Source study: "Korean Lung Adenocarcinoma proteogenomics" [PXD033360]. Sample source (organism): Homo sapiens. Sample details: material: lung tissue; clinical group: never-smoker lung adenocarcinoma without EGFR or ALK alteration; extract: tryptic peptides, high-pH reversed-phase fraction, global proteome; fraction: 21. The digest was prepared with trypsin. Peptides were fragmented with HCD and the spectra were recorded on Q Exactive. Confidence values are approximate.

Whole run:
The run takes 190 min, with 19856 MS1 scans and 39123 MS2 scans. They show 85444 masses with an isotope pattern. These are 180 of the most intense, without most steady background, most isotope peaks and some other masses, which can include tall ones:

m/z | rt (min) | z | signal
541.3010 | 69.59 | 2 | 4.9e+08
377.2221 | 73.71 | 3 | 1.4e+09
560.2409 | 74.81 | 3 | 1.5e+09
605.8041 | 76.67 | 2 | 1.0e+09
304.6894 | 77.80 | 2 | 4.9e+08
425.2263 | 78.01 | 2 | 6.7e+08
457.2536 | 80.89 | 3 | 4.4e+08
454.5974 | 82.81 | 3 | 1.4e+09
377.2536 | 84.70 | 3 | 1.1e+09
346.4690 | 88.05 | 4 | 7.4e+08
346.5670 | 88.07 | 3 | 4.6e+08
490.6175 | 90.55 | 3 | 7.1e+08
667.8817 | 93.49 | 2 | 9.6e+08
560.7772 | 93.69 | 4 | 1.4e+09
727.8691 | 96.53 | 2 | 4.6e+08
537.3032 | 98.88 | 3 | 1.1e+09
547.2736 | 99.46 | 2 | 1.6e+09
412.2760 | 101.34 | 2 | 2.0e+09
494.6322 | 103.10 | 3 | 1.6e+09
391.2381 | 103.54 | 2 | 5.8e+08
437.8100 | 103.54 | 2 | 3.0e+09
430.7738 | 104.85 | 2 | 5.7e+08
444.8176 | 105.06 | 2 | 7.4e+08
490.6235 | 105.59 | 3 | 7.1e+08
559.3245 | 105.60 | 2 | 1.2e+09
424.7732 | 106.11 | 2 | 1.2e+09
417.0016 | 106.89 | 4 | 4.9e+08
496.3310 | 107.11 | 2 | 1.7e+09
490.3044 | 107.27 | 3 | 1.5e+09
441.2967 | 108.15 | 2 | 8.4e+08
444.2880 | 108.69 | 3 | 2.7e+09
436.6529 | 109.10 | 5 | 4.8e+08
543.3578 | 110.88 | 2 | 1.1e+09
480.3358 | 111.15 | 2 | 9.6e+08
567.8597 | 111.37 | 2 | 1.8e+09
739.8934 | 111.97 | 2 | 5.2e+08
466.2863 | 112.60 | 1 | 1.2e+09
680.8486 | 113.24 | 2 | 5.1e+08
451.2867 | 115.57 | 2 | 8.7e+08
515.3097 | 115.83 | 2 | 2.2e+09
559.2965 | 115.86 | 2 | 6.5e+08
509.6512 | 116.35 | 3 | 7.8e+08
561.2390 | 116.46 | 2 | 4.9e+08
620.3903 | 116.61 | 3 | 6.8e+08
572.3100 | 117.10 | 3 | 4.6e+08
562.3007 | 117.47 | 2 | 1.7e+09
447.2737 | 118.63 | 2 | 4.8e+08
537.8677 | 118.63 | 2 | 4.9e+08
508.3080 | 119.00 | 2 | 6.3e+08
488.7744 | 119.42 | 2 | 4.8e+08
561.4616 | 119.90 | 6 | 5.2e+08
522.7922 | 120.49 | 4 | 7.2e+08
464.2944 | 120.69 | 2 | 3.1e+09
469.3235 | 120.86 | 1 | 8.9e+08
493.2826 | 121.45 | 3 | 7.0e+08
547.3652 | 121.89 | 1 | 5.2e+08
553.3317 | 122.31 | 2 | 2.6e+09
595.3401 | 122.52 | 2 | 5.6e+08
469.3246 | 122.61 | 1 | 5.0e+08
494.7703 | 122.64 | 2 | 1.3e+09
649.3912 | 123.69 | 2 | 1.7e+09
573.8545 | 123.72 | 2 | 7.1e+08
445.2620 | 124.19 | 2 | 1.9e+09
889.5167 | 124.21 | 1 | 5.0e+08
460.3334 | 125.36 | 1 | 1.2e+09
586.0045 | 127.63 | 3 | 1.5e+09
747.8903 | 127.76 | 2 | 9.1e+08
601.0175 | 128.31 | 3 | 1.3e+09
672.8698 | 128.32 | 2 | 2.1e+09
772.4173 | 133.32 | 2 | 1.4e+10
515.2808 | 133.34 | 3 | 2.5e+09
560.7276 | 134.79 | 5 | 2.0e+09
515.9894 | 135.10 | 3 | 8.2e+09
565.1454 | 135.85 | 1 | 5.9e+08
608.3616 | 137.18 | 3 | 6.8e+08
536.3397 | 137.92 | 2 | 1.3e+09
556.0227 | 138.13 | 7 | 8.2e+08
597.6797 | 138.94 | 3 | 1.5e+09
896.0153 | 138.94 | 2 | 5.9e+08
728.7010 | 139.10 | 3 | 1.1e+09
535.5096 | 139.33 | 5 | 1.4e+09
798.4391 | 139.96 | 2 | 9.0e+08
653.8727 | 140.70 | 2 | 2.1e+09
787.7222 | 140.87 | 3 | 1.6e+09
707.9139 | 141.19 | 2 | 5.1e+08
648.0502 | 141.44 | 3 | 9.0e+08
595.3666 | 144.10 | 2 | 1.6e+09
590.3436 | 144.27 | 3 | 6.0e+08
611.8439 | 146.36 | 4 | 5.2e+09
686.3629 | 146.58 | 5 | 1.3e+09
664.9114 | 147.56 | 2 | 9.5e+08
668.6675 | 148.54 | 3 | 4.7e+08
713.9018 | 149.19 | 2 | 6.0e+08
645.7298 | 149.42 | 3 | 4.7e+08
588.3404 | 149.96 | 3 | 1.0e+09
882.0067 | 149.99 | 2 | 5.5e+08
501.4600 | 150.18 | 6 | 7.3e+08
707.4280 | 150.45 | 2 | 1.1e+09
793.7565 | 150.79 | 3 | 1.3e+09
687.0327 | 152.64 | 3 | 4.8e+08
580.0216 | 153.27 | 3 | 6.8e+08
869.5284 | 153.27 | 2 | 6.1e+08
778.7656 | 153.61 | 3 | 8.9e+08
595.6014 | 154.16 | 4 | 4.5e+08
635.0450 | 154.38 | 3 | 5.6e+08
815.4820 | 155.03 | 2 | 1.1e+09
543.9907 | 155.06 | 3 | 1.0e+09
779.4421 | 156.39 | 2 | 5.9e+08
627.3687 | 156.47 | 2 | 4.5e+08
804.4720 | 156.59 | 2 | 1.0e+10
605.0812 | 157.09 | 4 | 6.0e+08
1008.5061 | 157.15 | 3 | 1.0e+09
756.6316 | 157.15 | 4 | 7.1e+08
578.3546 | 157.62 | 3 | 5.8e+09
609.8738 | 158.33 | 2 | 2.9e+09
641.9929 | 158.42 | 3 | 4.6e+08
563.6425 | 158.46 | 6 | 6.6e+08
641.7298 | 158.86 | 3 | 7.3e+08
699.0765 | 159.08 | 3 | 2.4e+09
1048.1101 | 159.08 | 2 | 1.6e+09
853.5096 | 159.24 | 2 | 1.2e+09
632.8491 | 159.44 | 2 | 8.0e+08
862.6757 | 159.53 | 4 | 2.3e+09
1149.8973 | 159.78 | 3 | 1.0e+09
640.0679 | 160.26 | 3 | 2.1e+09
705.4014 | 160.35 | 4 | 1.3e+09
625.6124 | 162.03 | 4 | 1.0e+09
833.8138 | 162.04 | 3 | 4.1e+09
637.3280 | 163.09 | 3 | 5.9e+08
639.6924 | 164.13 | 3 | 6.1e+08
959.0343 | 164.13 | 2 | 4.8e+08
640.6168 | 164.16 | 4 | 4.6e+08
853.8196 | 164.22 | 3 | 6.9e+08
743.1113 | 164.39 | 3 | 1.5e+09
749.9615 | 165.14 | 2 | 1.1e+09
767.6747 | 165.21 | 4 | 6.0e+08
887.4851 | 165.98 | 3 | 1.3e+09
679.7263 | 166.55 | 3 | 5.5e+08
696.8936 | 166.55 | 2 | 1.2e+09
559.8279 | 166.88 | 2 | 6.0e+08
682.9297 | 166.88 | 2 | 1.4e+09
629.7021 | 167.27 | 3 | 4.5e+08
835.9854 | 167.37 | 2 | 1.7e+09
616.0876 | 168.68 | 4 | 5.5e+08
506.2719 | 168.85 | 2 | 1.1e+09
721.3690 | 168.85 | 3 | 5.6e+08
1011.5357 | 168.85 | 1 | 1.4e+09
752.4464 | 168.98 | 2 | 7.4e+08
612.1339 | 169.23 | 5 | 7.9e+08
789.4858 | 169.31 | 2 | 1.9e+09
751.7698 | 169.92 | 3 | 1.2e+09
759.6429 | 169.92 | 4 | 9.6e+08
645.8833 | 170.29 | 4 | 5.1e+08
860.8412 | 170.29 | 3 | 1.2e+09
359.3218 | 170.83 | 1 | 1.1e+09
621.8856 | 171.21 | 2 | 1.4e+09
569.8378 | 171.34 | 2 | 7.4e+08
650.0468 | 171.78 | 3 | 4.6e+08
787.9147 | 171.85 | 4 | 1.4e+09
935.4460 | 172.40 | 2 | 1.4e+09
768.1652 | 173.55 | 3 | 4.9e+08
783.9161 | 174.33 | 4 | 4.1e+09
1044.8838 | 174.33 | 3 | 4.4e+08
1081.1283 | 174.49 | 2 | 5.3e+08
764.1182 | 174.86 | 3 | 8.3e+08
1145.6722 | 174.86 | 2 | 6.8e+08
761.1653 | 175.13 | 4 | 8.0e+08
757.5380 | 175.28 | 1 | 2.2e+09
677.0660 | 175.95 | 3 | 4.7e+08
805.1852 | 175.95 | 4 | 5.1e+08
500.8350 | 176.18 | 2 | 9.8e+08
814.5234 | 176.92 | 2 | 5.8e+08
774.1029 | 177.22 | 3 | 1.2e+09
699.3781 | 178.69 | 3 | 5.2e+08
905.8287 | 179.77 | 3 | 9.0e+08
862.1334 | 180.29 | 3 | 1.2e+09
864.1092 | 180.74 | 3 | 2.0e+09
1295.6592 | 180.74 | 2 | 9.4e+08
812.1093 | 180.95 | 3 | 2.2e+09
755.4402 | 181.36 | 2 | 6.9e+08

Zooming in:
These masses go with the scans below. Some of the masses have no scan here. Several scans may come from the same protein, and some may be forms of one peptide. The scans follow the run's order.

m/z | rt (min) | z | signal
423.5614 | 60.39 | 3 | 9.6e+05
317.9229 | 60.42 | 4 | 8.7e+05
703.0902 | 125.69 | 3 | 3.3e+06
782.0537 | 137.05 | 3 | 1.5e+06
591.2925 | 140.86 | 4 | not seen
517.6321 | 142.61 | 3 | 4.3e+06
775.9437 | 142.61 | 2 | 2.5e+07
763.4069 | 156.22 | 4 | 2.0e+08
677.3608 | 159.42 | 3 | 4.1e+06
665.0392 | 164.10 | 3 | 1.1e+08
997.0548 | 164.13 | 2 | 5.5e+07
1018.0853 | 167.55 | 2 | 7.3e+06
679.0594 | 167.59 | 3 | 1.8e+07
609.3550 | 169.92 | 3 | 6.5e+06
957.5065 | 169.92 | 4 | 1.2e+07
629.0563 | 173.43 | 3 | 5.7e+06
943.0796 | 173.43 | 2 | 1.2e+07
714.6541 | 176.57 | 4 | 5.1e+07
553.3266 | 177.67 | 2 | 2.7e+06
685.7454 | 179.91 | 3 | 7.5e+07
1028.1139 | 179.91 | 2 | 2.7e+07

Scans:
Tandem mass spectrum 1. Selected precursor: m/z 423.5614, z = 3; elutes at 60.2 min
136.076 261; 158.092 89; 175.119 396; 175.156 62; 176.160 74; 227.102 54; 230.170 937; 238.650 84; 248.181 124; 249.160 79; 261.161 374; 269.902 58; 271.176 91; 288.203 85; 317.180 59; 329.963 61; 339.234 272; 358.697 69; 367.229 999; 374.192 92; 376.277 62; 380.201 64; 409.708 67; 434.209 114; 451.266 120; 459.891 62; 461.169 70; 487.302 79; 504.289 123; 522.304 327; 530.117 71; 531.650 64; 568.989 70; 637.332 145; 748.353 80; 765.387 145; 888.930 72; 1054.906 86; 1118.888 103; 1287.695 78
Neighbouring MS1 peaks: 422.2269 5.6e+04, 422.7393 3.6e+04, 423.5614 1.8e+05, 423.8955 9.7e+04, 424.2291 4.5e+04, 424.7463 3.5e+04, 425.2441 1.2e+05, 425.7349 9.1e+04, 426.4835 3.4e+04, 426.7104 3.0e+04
Fragment matches:
175.119,y1 +R
288.203,y2 +I
451.266,y3 +Y
522.304,y4 +A
637.332,y5 +D
765.387,y6 +Q
367.229,b1 +(tmt)-H
504.289,b2 +H
374.192,b4++ +QD
409.708,b5++ +A
158.092,y1-NH3
271.176,y2-NH3
339.234,a1
136.076,imm Y
230.170,whole tag
Top hit: (tmt)-HHQDAYIR, very strong

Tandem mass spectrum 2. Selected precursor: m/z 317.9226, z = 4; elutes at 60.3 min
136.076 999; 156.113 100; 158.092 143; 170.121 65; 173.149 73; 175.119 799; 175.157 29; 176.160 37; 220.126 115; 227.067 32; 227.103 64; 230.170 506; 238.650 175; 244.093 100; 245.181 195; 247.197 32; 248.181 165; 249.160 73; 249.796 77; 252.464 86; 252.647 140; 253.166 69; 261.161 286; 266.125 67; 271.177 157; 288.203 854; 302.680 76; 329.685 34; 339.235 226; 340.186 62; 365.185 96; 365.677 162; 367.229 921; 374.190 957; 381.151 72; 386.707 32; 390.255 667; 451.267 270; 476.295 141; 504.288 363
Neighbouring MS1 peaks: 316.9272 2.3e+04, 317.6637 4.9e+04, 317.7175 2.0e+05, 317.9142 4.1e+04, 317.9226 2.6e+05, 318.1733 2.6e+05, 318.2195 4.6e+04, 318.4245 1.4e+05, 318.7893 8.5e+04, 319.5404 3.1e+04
The same neutral mass as scan 1, at another charge and at about the same time. Shared peaks include scan 1's b1, b2, b4++, y1, y2 and y3.
Fragment matches:
175.119,y1 +R
288.203,y2 +I
451.267,y3 +Y
367.229,b1 +(tmt)-H
504.288,b2 +H
252.647,b2++
374.190,b4++ +QD
249.796,b4+++
158.092,y1-NH3
271.177,y2-NH3
365.185,b4-H2O++
365.677,b4-NH3++
339.235,a1
476.295,a2
244.093,QD internal
266.125,HQ internal
381.151,HQD internal
136.076,imm Y
230.170,whole tag
Top hit: (tmt)-HHQDAYIR, very strong

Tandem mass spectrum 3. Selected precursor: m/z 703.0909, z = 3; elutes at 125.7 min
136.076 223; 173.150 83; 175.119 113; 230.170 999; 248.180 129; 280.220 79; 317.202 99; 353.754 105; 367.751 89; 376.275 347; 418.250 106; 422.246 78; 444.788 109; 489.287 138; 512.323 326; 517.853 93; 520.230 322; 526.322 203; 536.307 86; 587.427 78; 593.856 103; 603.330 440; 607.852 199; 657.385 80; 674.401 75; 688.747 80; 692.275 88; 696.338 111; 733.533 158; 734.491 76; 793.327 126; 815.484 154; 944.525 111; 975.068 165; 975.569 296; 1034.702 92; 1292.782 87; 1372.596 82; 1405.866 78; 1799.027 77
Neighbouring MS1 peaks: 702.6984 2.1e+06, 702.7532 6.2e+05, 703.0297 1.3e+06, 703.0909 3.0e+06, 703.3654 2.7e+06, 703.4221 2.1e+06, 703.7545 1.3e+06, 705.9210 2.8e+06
Fragment matches:
376.275,y1 +K(tmt)
733.533,y2 +K(tmt)
1034.702,y5 +TTV
517.853,y5++
1292.782,y7 +EE
1405.866,y8 +L
317.202,b1 +(tmt)-S
418.250,b2 +T
489.287,b3 +A
603.330,b4 +N
815.484,b6 +VL
944.525,b7 +E
230.170,whole tag
Top hit: (tmt)-STANVLEETTVK(tmt)K(tmt), very strong

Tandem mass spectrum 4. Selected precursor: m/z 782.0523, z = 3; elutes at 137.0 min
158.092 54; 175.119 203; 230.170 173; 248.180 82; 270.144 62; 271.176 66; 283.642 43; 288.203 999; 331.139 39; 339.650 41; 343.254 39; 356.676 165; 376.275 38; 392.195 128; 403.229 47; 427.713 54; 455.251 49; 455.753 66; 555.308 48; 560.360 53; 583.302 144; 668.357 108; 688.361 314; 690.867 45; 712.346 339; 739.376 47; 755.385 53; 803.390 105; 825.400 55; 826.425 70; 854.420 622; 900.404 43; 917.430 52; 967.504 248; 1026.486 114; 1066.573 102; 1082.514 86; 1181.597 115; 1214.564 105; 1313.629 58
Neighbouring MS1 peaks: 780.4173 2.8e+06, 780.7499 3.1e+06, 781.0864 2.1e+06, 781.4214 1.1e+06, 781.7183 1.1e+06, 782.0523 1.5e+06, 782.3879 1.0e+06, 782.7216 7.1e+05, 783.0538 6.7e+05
Fragment matches:
175.119,y1 +R
288.203,y2 +L
403.229,y3 +D
688.361,y6 +GVE
803.390,y7 +D
917.430,y8 +N
583.302,b3 +(tmt)-D(-h2o)QQ
712.346,b4 +E
854.420,b6 +AA
967.504,b7 +L
1066.573,b8 +V
1181.597,b9 +D
158.092,y1-NH3
271.176,y2-NH3
900.404,y8-NH3
1214.564,y11-CH4SO
1313.629,y12-CH4SO
555.308,a3
826.425,a6
230.170,whole tag
Top hit: (tmt)-D(-h2o)QQEAALVDM(ox)VNDGVEDLR, strong

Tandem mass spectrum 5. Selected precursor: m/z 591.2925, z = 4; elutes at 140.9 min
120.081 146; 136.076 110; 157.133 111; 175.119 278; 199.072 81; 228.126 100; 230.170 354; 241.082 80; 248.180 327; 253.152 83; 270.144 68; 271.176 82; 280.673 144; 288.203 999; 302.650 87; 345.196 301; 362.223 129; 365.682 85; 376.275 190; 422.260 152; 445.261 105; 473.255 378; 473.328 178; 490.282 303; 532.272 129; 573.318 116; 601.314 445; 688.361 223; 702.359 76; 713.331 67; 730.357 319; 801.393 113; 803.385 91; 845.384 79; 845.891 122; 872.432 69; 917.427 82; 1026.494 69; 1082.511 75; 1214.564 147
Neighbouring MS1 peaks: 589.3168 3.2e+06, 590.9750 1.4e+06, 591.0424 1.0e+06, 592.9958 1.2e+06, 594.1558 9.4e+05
Against scan 4, the neutral mass is about 18.01 Da heavier. The peaks in common include scan 4's y1, y2, y6, y7 and y8. Shifted by that mass: that scan's b3 to 601.314, b4 to 730.357, b6 to 872.432.
Fragment matches:
175.119,y1 +R
288.203,y2 +L
532.272,y4 +ED
688.361,y6 +GV
803.385,y7 +D
917.427,y8 +N
345.196,b1 +(tmt)-D
473.255,b2 +Q
601.314,b3 +Q
730.357,b4 +E
801.393,b5 +A
872.432,b6 +A
271.176,y2-NH3
1214.564,y11-CH4SO
713.331,b4-NH3
445.261,a2
573.318,a3
702.359,a4
230.170,whole tag
Top hit: (tmt)-DQQEAALVDM(ox)VNDGVEDLR, very strong

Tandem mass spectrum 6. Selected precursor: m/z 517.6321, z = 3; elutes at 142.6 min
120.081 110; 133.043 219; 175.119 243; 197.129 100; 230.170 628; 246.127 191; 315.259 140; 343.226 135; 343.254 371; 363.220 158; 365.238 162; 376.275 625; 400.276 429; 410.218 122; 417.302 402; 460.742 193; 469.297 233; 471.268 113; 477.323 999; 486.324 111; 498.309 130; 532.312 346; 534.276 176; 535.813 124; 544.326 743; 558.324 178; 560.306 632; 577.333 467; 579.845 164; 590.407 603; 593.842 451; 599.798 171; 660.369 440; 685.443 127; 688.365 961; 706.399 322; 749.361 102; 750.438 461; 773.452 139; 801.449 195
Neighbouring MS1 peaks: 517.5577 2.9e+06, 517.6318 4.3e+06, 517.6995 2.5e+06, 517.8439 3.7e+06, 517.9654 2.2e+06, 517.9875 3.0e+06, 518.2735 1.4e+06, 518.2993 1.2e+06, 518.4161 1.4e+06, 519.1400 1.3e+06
Fragment matches:
376.275,y1 +K(tmt)
477.323,y2 +T
590.407,y3 +L
750.438,y4 +C(cam)
343.254,b1 +(tmt)-L
400.276,b2 +G
560.306,b3 +C(cam)
688.365,b4 +Q
801.449,b5 +I
315.259,a1
532.312,a3
660.369,a4
773.452,a5
133.043,imm C(cam)
230.170,whole tag
Top hit: (tmt)-LGC(cam)QIC(cam)LTK(tmt), very strong

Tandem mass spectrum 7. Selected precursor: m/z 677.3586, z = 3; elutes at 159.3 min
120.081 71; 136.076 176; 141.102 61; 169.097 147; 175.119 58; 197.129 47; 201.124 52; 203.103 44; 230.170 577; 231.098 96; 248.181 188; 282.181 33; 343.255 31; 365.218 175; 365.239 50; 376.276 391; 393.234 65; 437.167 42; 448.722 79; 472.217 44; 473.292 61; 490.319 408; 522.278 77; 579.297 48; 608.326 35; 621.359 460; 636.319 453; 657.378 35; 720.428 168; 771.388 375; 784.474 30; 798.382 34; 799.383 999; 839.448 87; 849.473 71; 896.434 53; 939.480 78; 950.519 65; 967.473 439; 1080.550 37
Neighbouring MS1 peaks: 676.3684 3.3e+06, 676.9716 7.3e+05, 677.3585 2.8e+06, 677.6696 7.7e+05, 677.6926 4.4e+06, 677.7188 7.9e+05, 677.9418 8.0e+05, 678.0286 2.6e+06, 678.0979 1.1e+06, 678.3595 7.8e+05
Fragment matches:
376.276,y1 +K(tmt)
490.319,y2 +N
621.359,y3 +M
720.428,y4 +V
849.473,y5 +E
950.519,y6 +T
393.234,b1 +(tmt)-Y
522.278,b2 +E
579.297,b3 +G
636.319,b4 +G
799.383,b5 +Y
896.434,b6 +P
967.473,b7 +A
1080.550,b8 +L
473.292,y2-NH3
365.239,a1
608.326,a4
771.388,a5
939.480,a7
141.102,PA-CO internal
169.097,PA internal
203.103,TE-CO internal
231.098,TE internal
282.181,PAL internal
136.076,imm Y
230.170,whole tag
Top hit: (tmt)-YEGGYPALTEVMNK(tmt), very strong

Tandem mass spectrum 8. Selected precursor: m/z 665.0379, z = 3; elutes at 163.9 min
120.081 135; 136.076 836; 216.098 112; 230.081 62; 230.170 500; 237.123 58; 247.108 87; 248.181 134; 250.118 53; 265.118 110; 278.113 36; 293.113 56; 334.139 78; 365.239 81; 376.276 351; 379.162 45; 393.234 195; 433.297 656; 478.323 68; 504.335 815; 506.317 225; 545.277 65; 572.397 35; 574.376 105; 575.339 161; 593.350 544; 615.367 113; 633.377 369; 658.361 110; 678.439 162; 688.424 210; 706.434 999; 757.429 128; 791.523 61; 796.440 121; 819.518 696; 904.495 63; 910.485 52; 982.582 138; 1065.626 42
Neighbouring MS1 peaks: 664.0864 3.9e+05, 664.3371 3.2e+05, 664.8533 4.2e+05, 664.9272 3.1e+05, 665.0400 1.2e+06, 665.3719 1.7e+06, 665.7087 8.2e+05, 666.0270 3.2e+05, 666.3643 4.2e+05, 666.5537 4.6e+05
Fragment matches:
376.276,y1 +K(tmt)
433.297,y2 +G
504.335,y3 +A
633.377,y4 +E
796.440,y5 +Y
910.485,y6 +N
393.234,b1 +(tmt)-Y
506.317,b2 +I
593.350,b3 +S
706.434,b4 +L
819.518,b5 +I
982.582,b6 +Y
615.367,y4-H2O
575.339,b3-H2O
688.424,b4-H2O
1065.626,b7-H2O
365.239,a1
478.323,a2
678.439,a4
791.523,a5
216.098,TN internal
237.123,YT-CO internal
247.108,YT-H2O internal
250.118,NY-CO internal
265.118,YT internal
278.113,NY internal
293.113,YE internal
379.162,YTN internal
136.076,imm Y
230.170,whole tag
Top hit: (tmt)-YISLIYTNYEAGK(tmt), very strong

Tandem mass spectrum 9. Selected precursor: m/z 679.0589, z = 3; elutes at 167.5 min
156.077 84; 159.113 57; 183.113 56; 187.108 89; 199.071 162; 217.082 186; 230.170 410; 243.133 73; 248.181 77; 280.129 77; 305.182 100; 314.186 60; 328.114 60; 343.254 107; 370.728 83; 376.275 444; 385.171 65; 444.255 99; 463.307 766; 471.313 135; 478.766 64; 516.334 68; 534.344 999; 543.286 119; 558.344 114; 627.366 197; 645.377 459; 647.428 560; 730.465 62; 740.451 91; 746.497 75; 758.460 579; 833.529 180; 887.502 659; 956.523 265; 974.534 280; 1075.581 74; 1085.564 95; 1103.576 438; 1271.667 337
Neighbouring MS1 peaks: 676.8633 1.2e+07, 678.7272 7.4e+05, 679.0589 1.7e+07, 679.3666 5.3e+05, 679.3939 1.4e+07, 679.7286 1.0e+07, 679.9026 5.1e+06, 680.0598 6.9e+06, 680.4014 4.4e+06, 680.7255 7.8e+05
Fragment matches:
376.275,y1 +K(tmt)
463.307,y2 +S
534.344,y3 +A
647.428,y4 +L
746.497,y5 +V
833.529,y6 +S
343.254,b1 +(tmt)-L
471.313,b2 +Q
558.344,b3 +S
645.377,b4 +S
758.460,b5 +L
887.502,b6 +E
974.534,b7 +S
1103.576,b8 +E
516.334,y3-H2O
627.366,b4-H2O
740.451,b5-H2O
956.523,b7-H2O
1085.564,b8-H2O
1271.667,b10-H2O
730.465,a5
1075.581,a8
159.113,VS-CO internal
187.108,VS internal
199.071,ES-H2O internal
217.082,ES internal
243.133,LE internal
230.170,whole tag
Top hit: (tmt)-LQSSLESEVSVLASK(tmt), very strong

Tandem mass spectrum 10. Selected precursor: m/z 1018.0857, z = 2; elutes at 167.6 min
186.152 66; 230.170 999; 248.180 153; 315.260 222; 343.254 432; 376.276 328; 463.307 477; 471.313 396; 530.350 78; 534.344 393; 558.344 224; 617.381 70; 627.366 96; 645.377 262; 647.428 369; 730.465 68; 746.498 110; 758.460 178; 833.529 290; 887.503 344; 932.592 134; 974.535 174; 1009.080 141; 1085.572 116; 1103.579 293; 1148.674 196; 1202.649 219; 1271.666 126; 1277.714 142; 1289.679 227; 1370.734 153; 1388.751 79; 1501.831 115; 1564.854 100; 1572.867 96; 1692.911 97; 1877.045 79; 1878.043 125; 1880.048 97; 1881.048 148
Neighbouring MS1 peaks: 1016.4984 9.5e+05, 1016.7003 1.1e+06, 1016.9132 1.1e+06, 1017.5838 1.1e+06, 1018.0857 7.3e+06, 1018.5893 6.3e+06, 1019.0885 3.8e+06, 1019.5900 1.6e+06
The same neutral mass as scan 9, at another charge and at about the same time. Recurring here: scan 9's b7, b8, y1, y2, y3, y4, y5 and y6.
Fragment matches:
376.276,y1 +K(tmt)
463.307,y2 +S
534.344,y3 +A
647.428,y4 +L
746.498,y5 +V
833.529,y6 +S
932.592,y7 +V
1148.674,y9 +SE
1277.714,y10 +E
1564.854,y13 +SSL
1692.911,y14 +Q
343.254,b1 +(tmt)-L
471.313,b2 +Q
558.344,b3 +S
645.377,b4 +S
758.460,b5 +L
887.503,b6 +E
974.535,b7 +S
1103.579,b8 +E
1202.649,b9 +V
1289.679,b10 +S
1388.751,b11 +V
1501.831,b12 +L
1572.867,b13 +A
627.366,b4-H2O
1085.572,b8-H2O
1271.666,b10-H2O
1370.734,b11-H2O
315.260,a1
530.350,a3
617.381,a4
730.465,a5
1009.080,precursor-H2O++
230.170,whole tag
Top hit: (tmt)-LQSSLESEVSVLASK(tmt), very strong

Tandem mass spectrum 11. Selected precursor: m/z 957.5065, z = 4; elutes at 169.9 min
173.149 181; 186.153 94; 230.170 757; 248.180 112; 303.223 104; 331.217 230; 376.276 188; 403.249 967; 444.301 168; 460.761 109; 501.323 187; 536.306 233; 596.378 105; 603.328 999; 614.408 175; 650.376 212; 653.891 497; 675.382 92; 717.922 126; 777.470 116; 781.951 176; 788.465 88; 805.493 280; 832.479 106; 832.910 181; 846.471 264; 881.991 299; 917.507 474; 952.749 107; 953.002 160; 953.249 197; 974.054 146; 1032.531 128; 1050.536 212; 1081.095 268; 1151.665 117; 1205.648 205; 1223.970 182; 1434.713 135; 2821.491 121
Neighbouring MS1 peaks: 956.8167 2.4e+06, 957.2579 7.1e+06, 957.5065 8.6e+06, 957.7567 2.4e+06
Fragment matches:
376.276,y1 +K(tmt)
536.306,y2 +C(cam)
805.493,y4 +LR
403.249,y4++
460.761,y5++ +D
1205.648,y8 +GVE
603.328,y8++
1434.713,y10 +ND
832.910,y12++ +MV
331.217,b1 +(tmt)-T
444.301,b2 +L
501.323,b3 +G
614.408,b4 +L
777.470,b5 +Y
596.378,b7++ +GK(tmt)
653.891,b8++ +D
717.922,b9++ +Q
781.951,b10++ +Q
846.471,b11++ +E
881.991,b12++ +A
917.507,b13++ +A
974.054,b14++ +L
1081.095,b16++ +VD
675.382,y3-NH3
788.465,y4-NH3
1032.531,y6-NH3
303.223,a1
952.749,precursor-NH3++++
230.170,whole tag
953.002,precursor-NH3++++ 13C
953.249,precursor-NH3++++ 13C2
Top hit: (tmt)-TLGLYGK(tmt)DQQEAALVDMVNDGVEDLRC(cam)K(tmt) at M+2, strong

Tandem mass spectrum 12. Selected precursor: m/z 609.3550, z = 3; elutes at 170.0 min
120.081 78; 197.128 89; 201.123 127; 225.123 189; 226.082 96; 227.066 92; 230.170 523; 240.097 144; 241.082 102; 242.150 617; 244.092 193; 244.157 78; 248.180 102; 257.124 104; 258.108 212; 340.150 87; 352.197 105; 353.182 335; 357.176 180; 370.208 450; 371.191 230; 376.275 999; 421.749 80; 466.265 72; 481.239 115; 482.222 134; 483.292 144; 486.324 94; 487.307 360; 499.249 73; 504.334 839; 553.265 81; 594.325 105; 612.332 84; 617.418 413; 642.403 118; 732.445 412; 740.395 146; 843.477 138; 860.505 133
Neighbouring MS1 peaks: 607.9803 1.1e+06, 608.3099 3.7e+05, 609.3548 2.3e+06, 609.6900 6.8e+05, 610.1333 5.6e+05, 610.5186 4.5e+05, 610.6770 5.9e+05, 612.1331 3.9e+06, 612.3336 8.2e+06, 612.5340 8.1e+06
Fragment matches:
376.275,y1 +K(tmt)
504.334,y2 +Q
617.418,y3 +L
732.445,y4 +D
860.505,y5 +Q
242.150,b2 +IQ
370.208,b3 +Q
483.292,b4 +L
740.395,b6 +QE
486.324,y2-H2O
244.157,y2-NH3++
843.477,y5-NH3
421.749,y5-H2O++
225.123,b2-NH3
352.197,b3-H2O
353.182,b3-NH3
466.265,b4-NH3
594.325,b5-NH3
240.097,QE-H2O internal
244.092,QD internal
257.124,QQ internal
258.108,QE internal
357.176,LQD internal
371.191,LQE internal
499.249,QLQE internal
230.170,whole tag
Top hit: IQQLQEILQDLQK(tmt), very strong

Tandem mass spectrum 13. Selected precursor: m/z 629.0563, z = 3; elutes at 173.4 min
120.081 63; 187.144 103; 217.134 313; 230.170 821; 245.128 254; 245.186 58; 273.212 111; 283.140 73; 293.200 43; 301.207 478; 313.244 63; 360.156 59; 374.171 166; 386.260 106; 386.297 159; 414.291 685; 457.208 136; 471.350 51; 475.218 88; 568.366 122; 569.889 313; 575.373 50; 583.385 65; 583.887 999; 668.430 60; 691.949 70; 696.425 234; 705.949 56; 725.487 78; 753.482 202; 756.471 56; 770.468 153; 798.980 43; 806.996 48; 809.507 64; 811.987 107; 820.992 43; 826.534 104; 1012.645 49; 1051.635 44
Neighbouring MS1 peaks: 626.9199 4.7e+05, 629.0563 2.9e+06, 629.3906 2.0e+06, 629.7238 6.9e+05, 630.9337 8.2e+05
Fragment matches:
245.186,y2 +LL
301.207,b1 +(tmt)-A
414.291,b2 +L
568.366,b4 +PG
696.425,b5 +Q
809.507,b6 +L
583.887,b7++ +K(tmt)
705.949,b9++ +PF
770.468,b10++ +E
820.992,b11++ +T
575.373,b7-NH3++
811.987,b11-H2O++
273.212,a1
386.297,a2
668.430,a5
217.134,PF-CO internal
245.128,PF internal
283.140,PGQ internal
374.171,PFE internal
471.350,LK(tmt) internal
475.218,PFET internal
753.482,PGQLK(tmt) internal
120.081,imm F
230.170,whole tag
Top hit: (tmt)-ALPGQLK(tmt)PFETLL, very strong

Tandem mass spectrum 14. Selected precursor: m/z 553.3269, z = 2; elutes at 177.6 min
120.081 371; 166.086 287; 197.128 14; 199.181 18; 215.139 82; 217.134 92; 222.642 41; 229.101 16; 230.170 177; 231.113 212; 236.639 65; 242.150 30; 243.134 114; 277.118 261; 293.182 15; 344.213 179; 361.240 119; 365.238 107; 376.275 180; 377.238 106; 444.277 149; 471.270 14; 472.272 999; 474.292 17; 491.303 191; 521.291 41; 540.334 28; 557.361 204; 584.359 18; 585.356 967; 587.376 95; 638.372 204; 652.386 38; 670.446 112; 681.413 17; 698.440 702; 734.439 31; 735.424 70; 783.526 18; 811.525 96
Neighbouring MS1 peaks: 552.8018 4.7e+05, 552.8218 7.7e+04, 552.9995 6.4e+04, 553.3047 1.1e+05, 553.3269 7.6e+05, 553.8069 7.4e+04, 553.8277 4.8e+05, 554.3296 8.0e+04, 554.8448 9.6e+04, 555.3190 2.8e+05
Fragment matches:
166.086,y1 +F
344.213,b1 +(tmt)-N
472.272,b2 +Q
585.356,b3 +L
698.440,b4 +L
811.525,b5 +L
277.118,y2-H2O
681.413,b4-NH3
444.277,a2
557.361,a3
670.446,a4
783.526,a5
215.139,LE-CO internal
242.150,QL internal
243.134,LE internal
120.081,imm F
230.170,whole tag
Top hit: (tmt)-NQLLLEF, very strong

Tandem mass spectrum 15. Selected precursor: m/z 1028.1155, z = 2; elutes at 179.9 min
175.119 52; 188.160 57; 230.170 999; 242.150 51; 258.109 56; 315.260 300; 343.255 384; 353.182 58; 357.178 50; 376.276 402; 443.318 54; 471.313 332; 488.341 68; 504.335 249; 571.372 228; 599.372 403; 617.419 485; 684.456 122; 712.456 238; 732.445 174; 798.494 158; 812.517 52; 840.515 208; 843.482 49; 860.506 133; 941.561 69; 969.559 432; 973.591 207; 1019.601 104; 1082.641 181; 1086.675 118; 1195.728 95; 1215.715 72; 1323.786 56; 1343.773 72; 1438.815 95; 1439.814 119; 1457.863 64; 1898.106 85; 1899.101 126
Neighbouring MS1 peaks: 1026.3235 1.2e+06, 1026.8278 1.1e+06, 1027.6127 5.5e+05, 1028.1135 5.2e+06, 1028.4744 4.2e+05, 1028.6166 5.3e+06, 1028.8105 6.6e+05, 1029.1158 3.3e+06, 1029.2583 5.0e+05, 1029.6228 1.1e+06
Against scan 12, this peptide measures about 229.17 Da heavier. Recurring here: scan 12's y1, y2, y3, y4 and y5. Moved by the same mass: scan 12's b2 to 471.313, b3 to 599.372, b4 to 712.456, b6 to 969.559.
Fragment matches:
376.276,y1 +K(tmt)
504.335,y2 +Q
617.419,y3 +L
732.445,y4 +D
860.506,y5 +Q
973.591,y6 +L
1086.675,y7 +I
1215.715,y8 +E
1343.773,y9 +Q
343.255,b1 +(tmt)-I
471.313,b2 +Q
599.372,b3 +Q
712.456,b4 +L
840.515,b5 +Q
969.559,b6 +E
1082.641,b7 +I
1195.728,b8 +L
1323.786,b9 +Q
1438.815,b10 +D
843.482,y5-NH3
315.260,a1
443.318,a2
571.372,a3
812.517,a5
941.561,a6
1019.601,precursor-NH3++
242.150,QL internal
258.109,QE internal
357.178,LQD internal
230.170,whole tag
1439.814,b10 13C
Top hit: (tmt)-IQQLQEILQDLQK(tmt), very strong

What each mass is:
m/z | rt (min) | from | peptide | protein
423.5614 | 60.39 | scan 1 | (tmt)-HHQDAYIR | ELMO1
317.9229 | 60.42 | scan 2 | (tmt)-HHQDAYIR | ELMO1
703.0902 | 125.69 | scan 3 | (tmt)-STANVLEETTVK(tmt)K(tmt) | RSF1
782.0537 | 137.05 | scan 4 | (tmt)-D(-h2o)QQEAALVDM(ox)VNDGVEDLR | GSTP1
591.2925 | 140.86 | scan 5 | (tmt)-DQQEAALVDM(ox)VNDGVEDLR | GSTP1
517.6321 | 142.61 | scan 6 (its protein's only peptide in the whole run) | (tmt)-LGC(cam)QIC(cam)LTK(tmt) | FDX1 (rests on one peptide)
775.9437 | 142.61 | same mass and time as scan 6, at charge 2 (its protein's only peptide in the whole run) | (tmt)-LGC(cam)QIC(cam)LTK(tmt) | FDX1 (rests on one peptide)
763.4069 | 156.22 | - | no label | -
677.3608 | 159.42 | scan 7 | (tmt)-YEGGYPALTEVMNK(tmt) | NIPSNAP2
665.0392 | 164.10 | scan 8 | (tmt)-YISLIYTNYEAGK(tmt) | GSTP1
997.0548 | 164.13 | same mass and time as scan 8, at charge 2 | (tmt)-YISLIYTNYEAGK(tmt) | GSTP1
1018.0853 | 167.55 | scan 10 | (tmt)-LQSSLESEVSVLASK(tmt) | RAI14
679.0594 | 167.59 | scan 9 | (tmt)-LQSSLESEVSVLASK(tmt) | RAI14
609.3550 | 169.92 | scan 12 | IQQLQEILQDLQK(tmt) | RAI14
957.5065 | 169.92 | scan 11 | (tmt)-TLGLYGK(tmt)DQQEAALVDMVNDGVEDLRC(cam)K(tmt) at M+2 | GSTP1
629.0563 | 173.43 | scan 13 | (tmt)-ALPGQLK(tmt)PFETLL | GSTP1
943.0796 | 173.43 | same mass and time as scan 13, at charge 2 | (tmt)-ALPGQLK(tmt)PFETLL | GSTP1
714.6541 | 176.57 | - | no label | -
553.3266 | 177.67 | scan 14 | (tmt)-NQLLLEF | NIPSNAP2 (or a close relative)
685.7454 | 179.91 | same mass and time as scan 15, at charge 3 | (tmt)-IQQLQEILQDLQK(tmt) | RAI14
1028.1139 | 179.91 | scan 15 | (tmt)-IQQLQEILQDLQK(tmt) | RAI14

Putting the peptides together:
- Scans 4, 5, 8, 11 and 13: 4 peptides of Glutathione S-transferase P (GSTP1, P09211). These scans cover residues 76-116 and 122-134 of its 210 residues.
- Scans 7 and 14: 2 peptides of Protein NipSnap homolog 2 (NIPSNAP2, O75323). These scans cover residues 130-143 and 166-172 of its 286 residues. 1 of the peptides could also come from a close relative.
- Scans 9, 10, 12 and 15: 2 peptides of Ankycorbin (RAI14, Q9P0K7). These scans cover residues 431-443 and 792-806 of its 980 residues.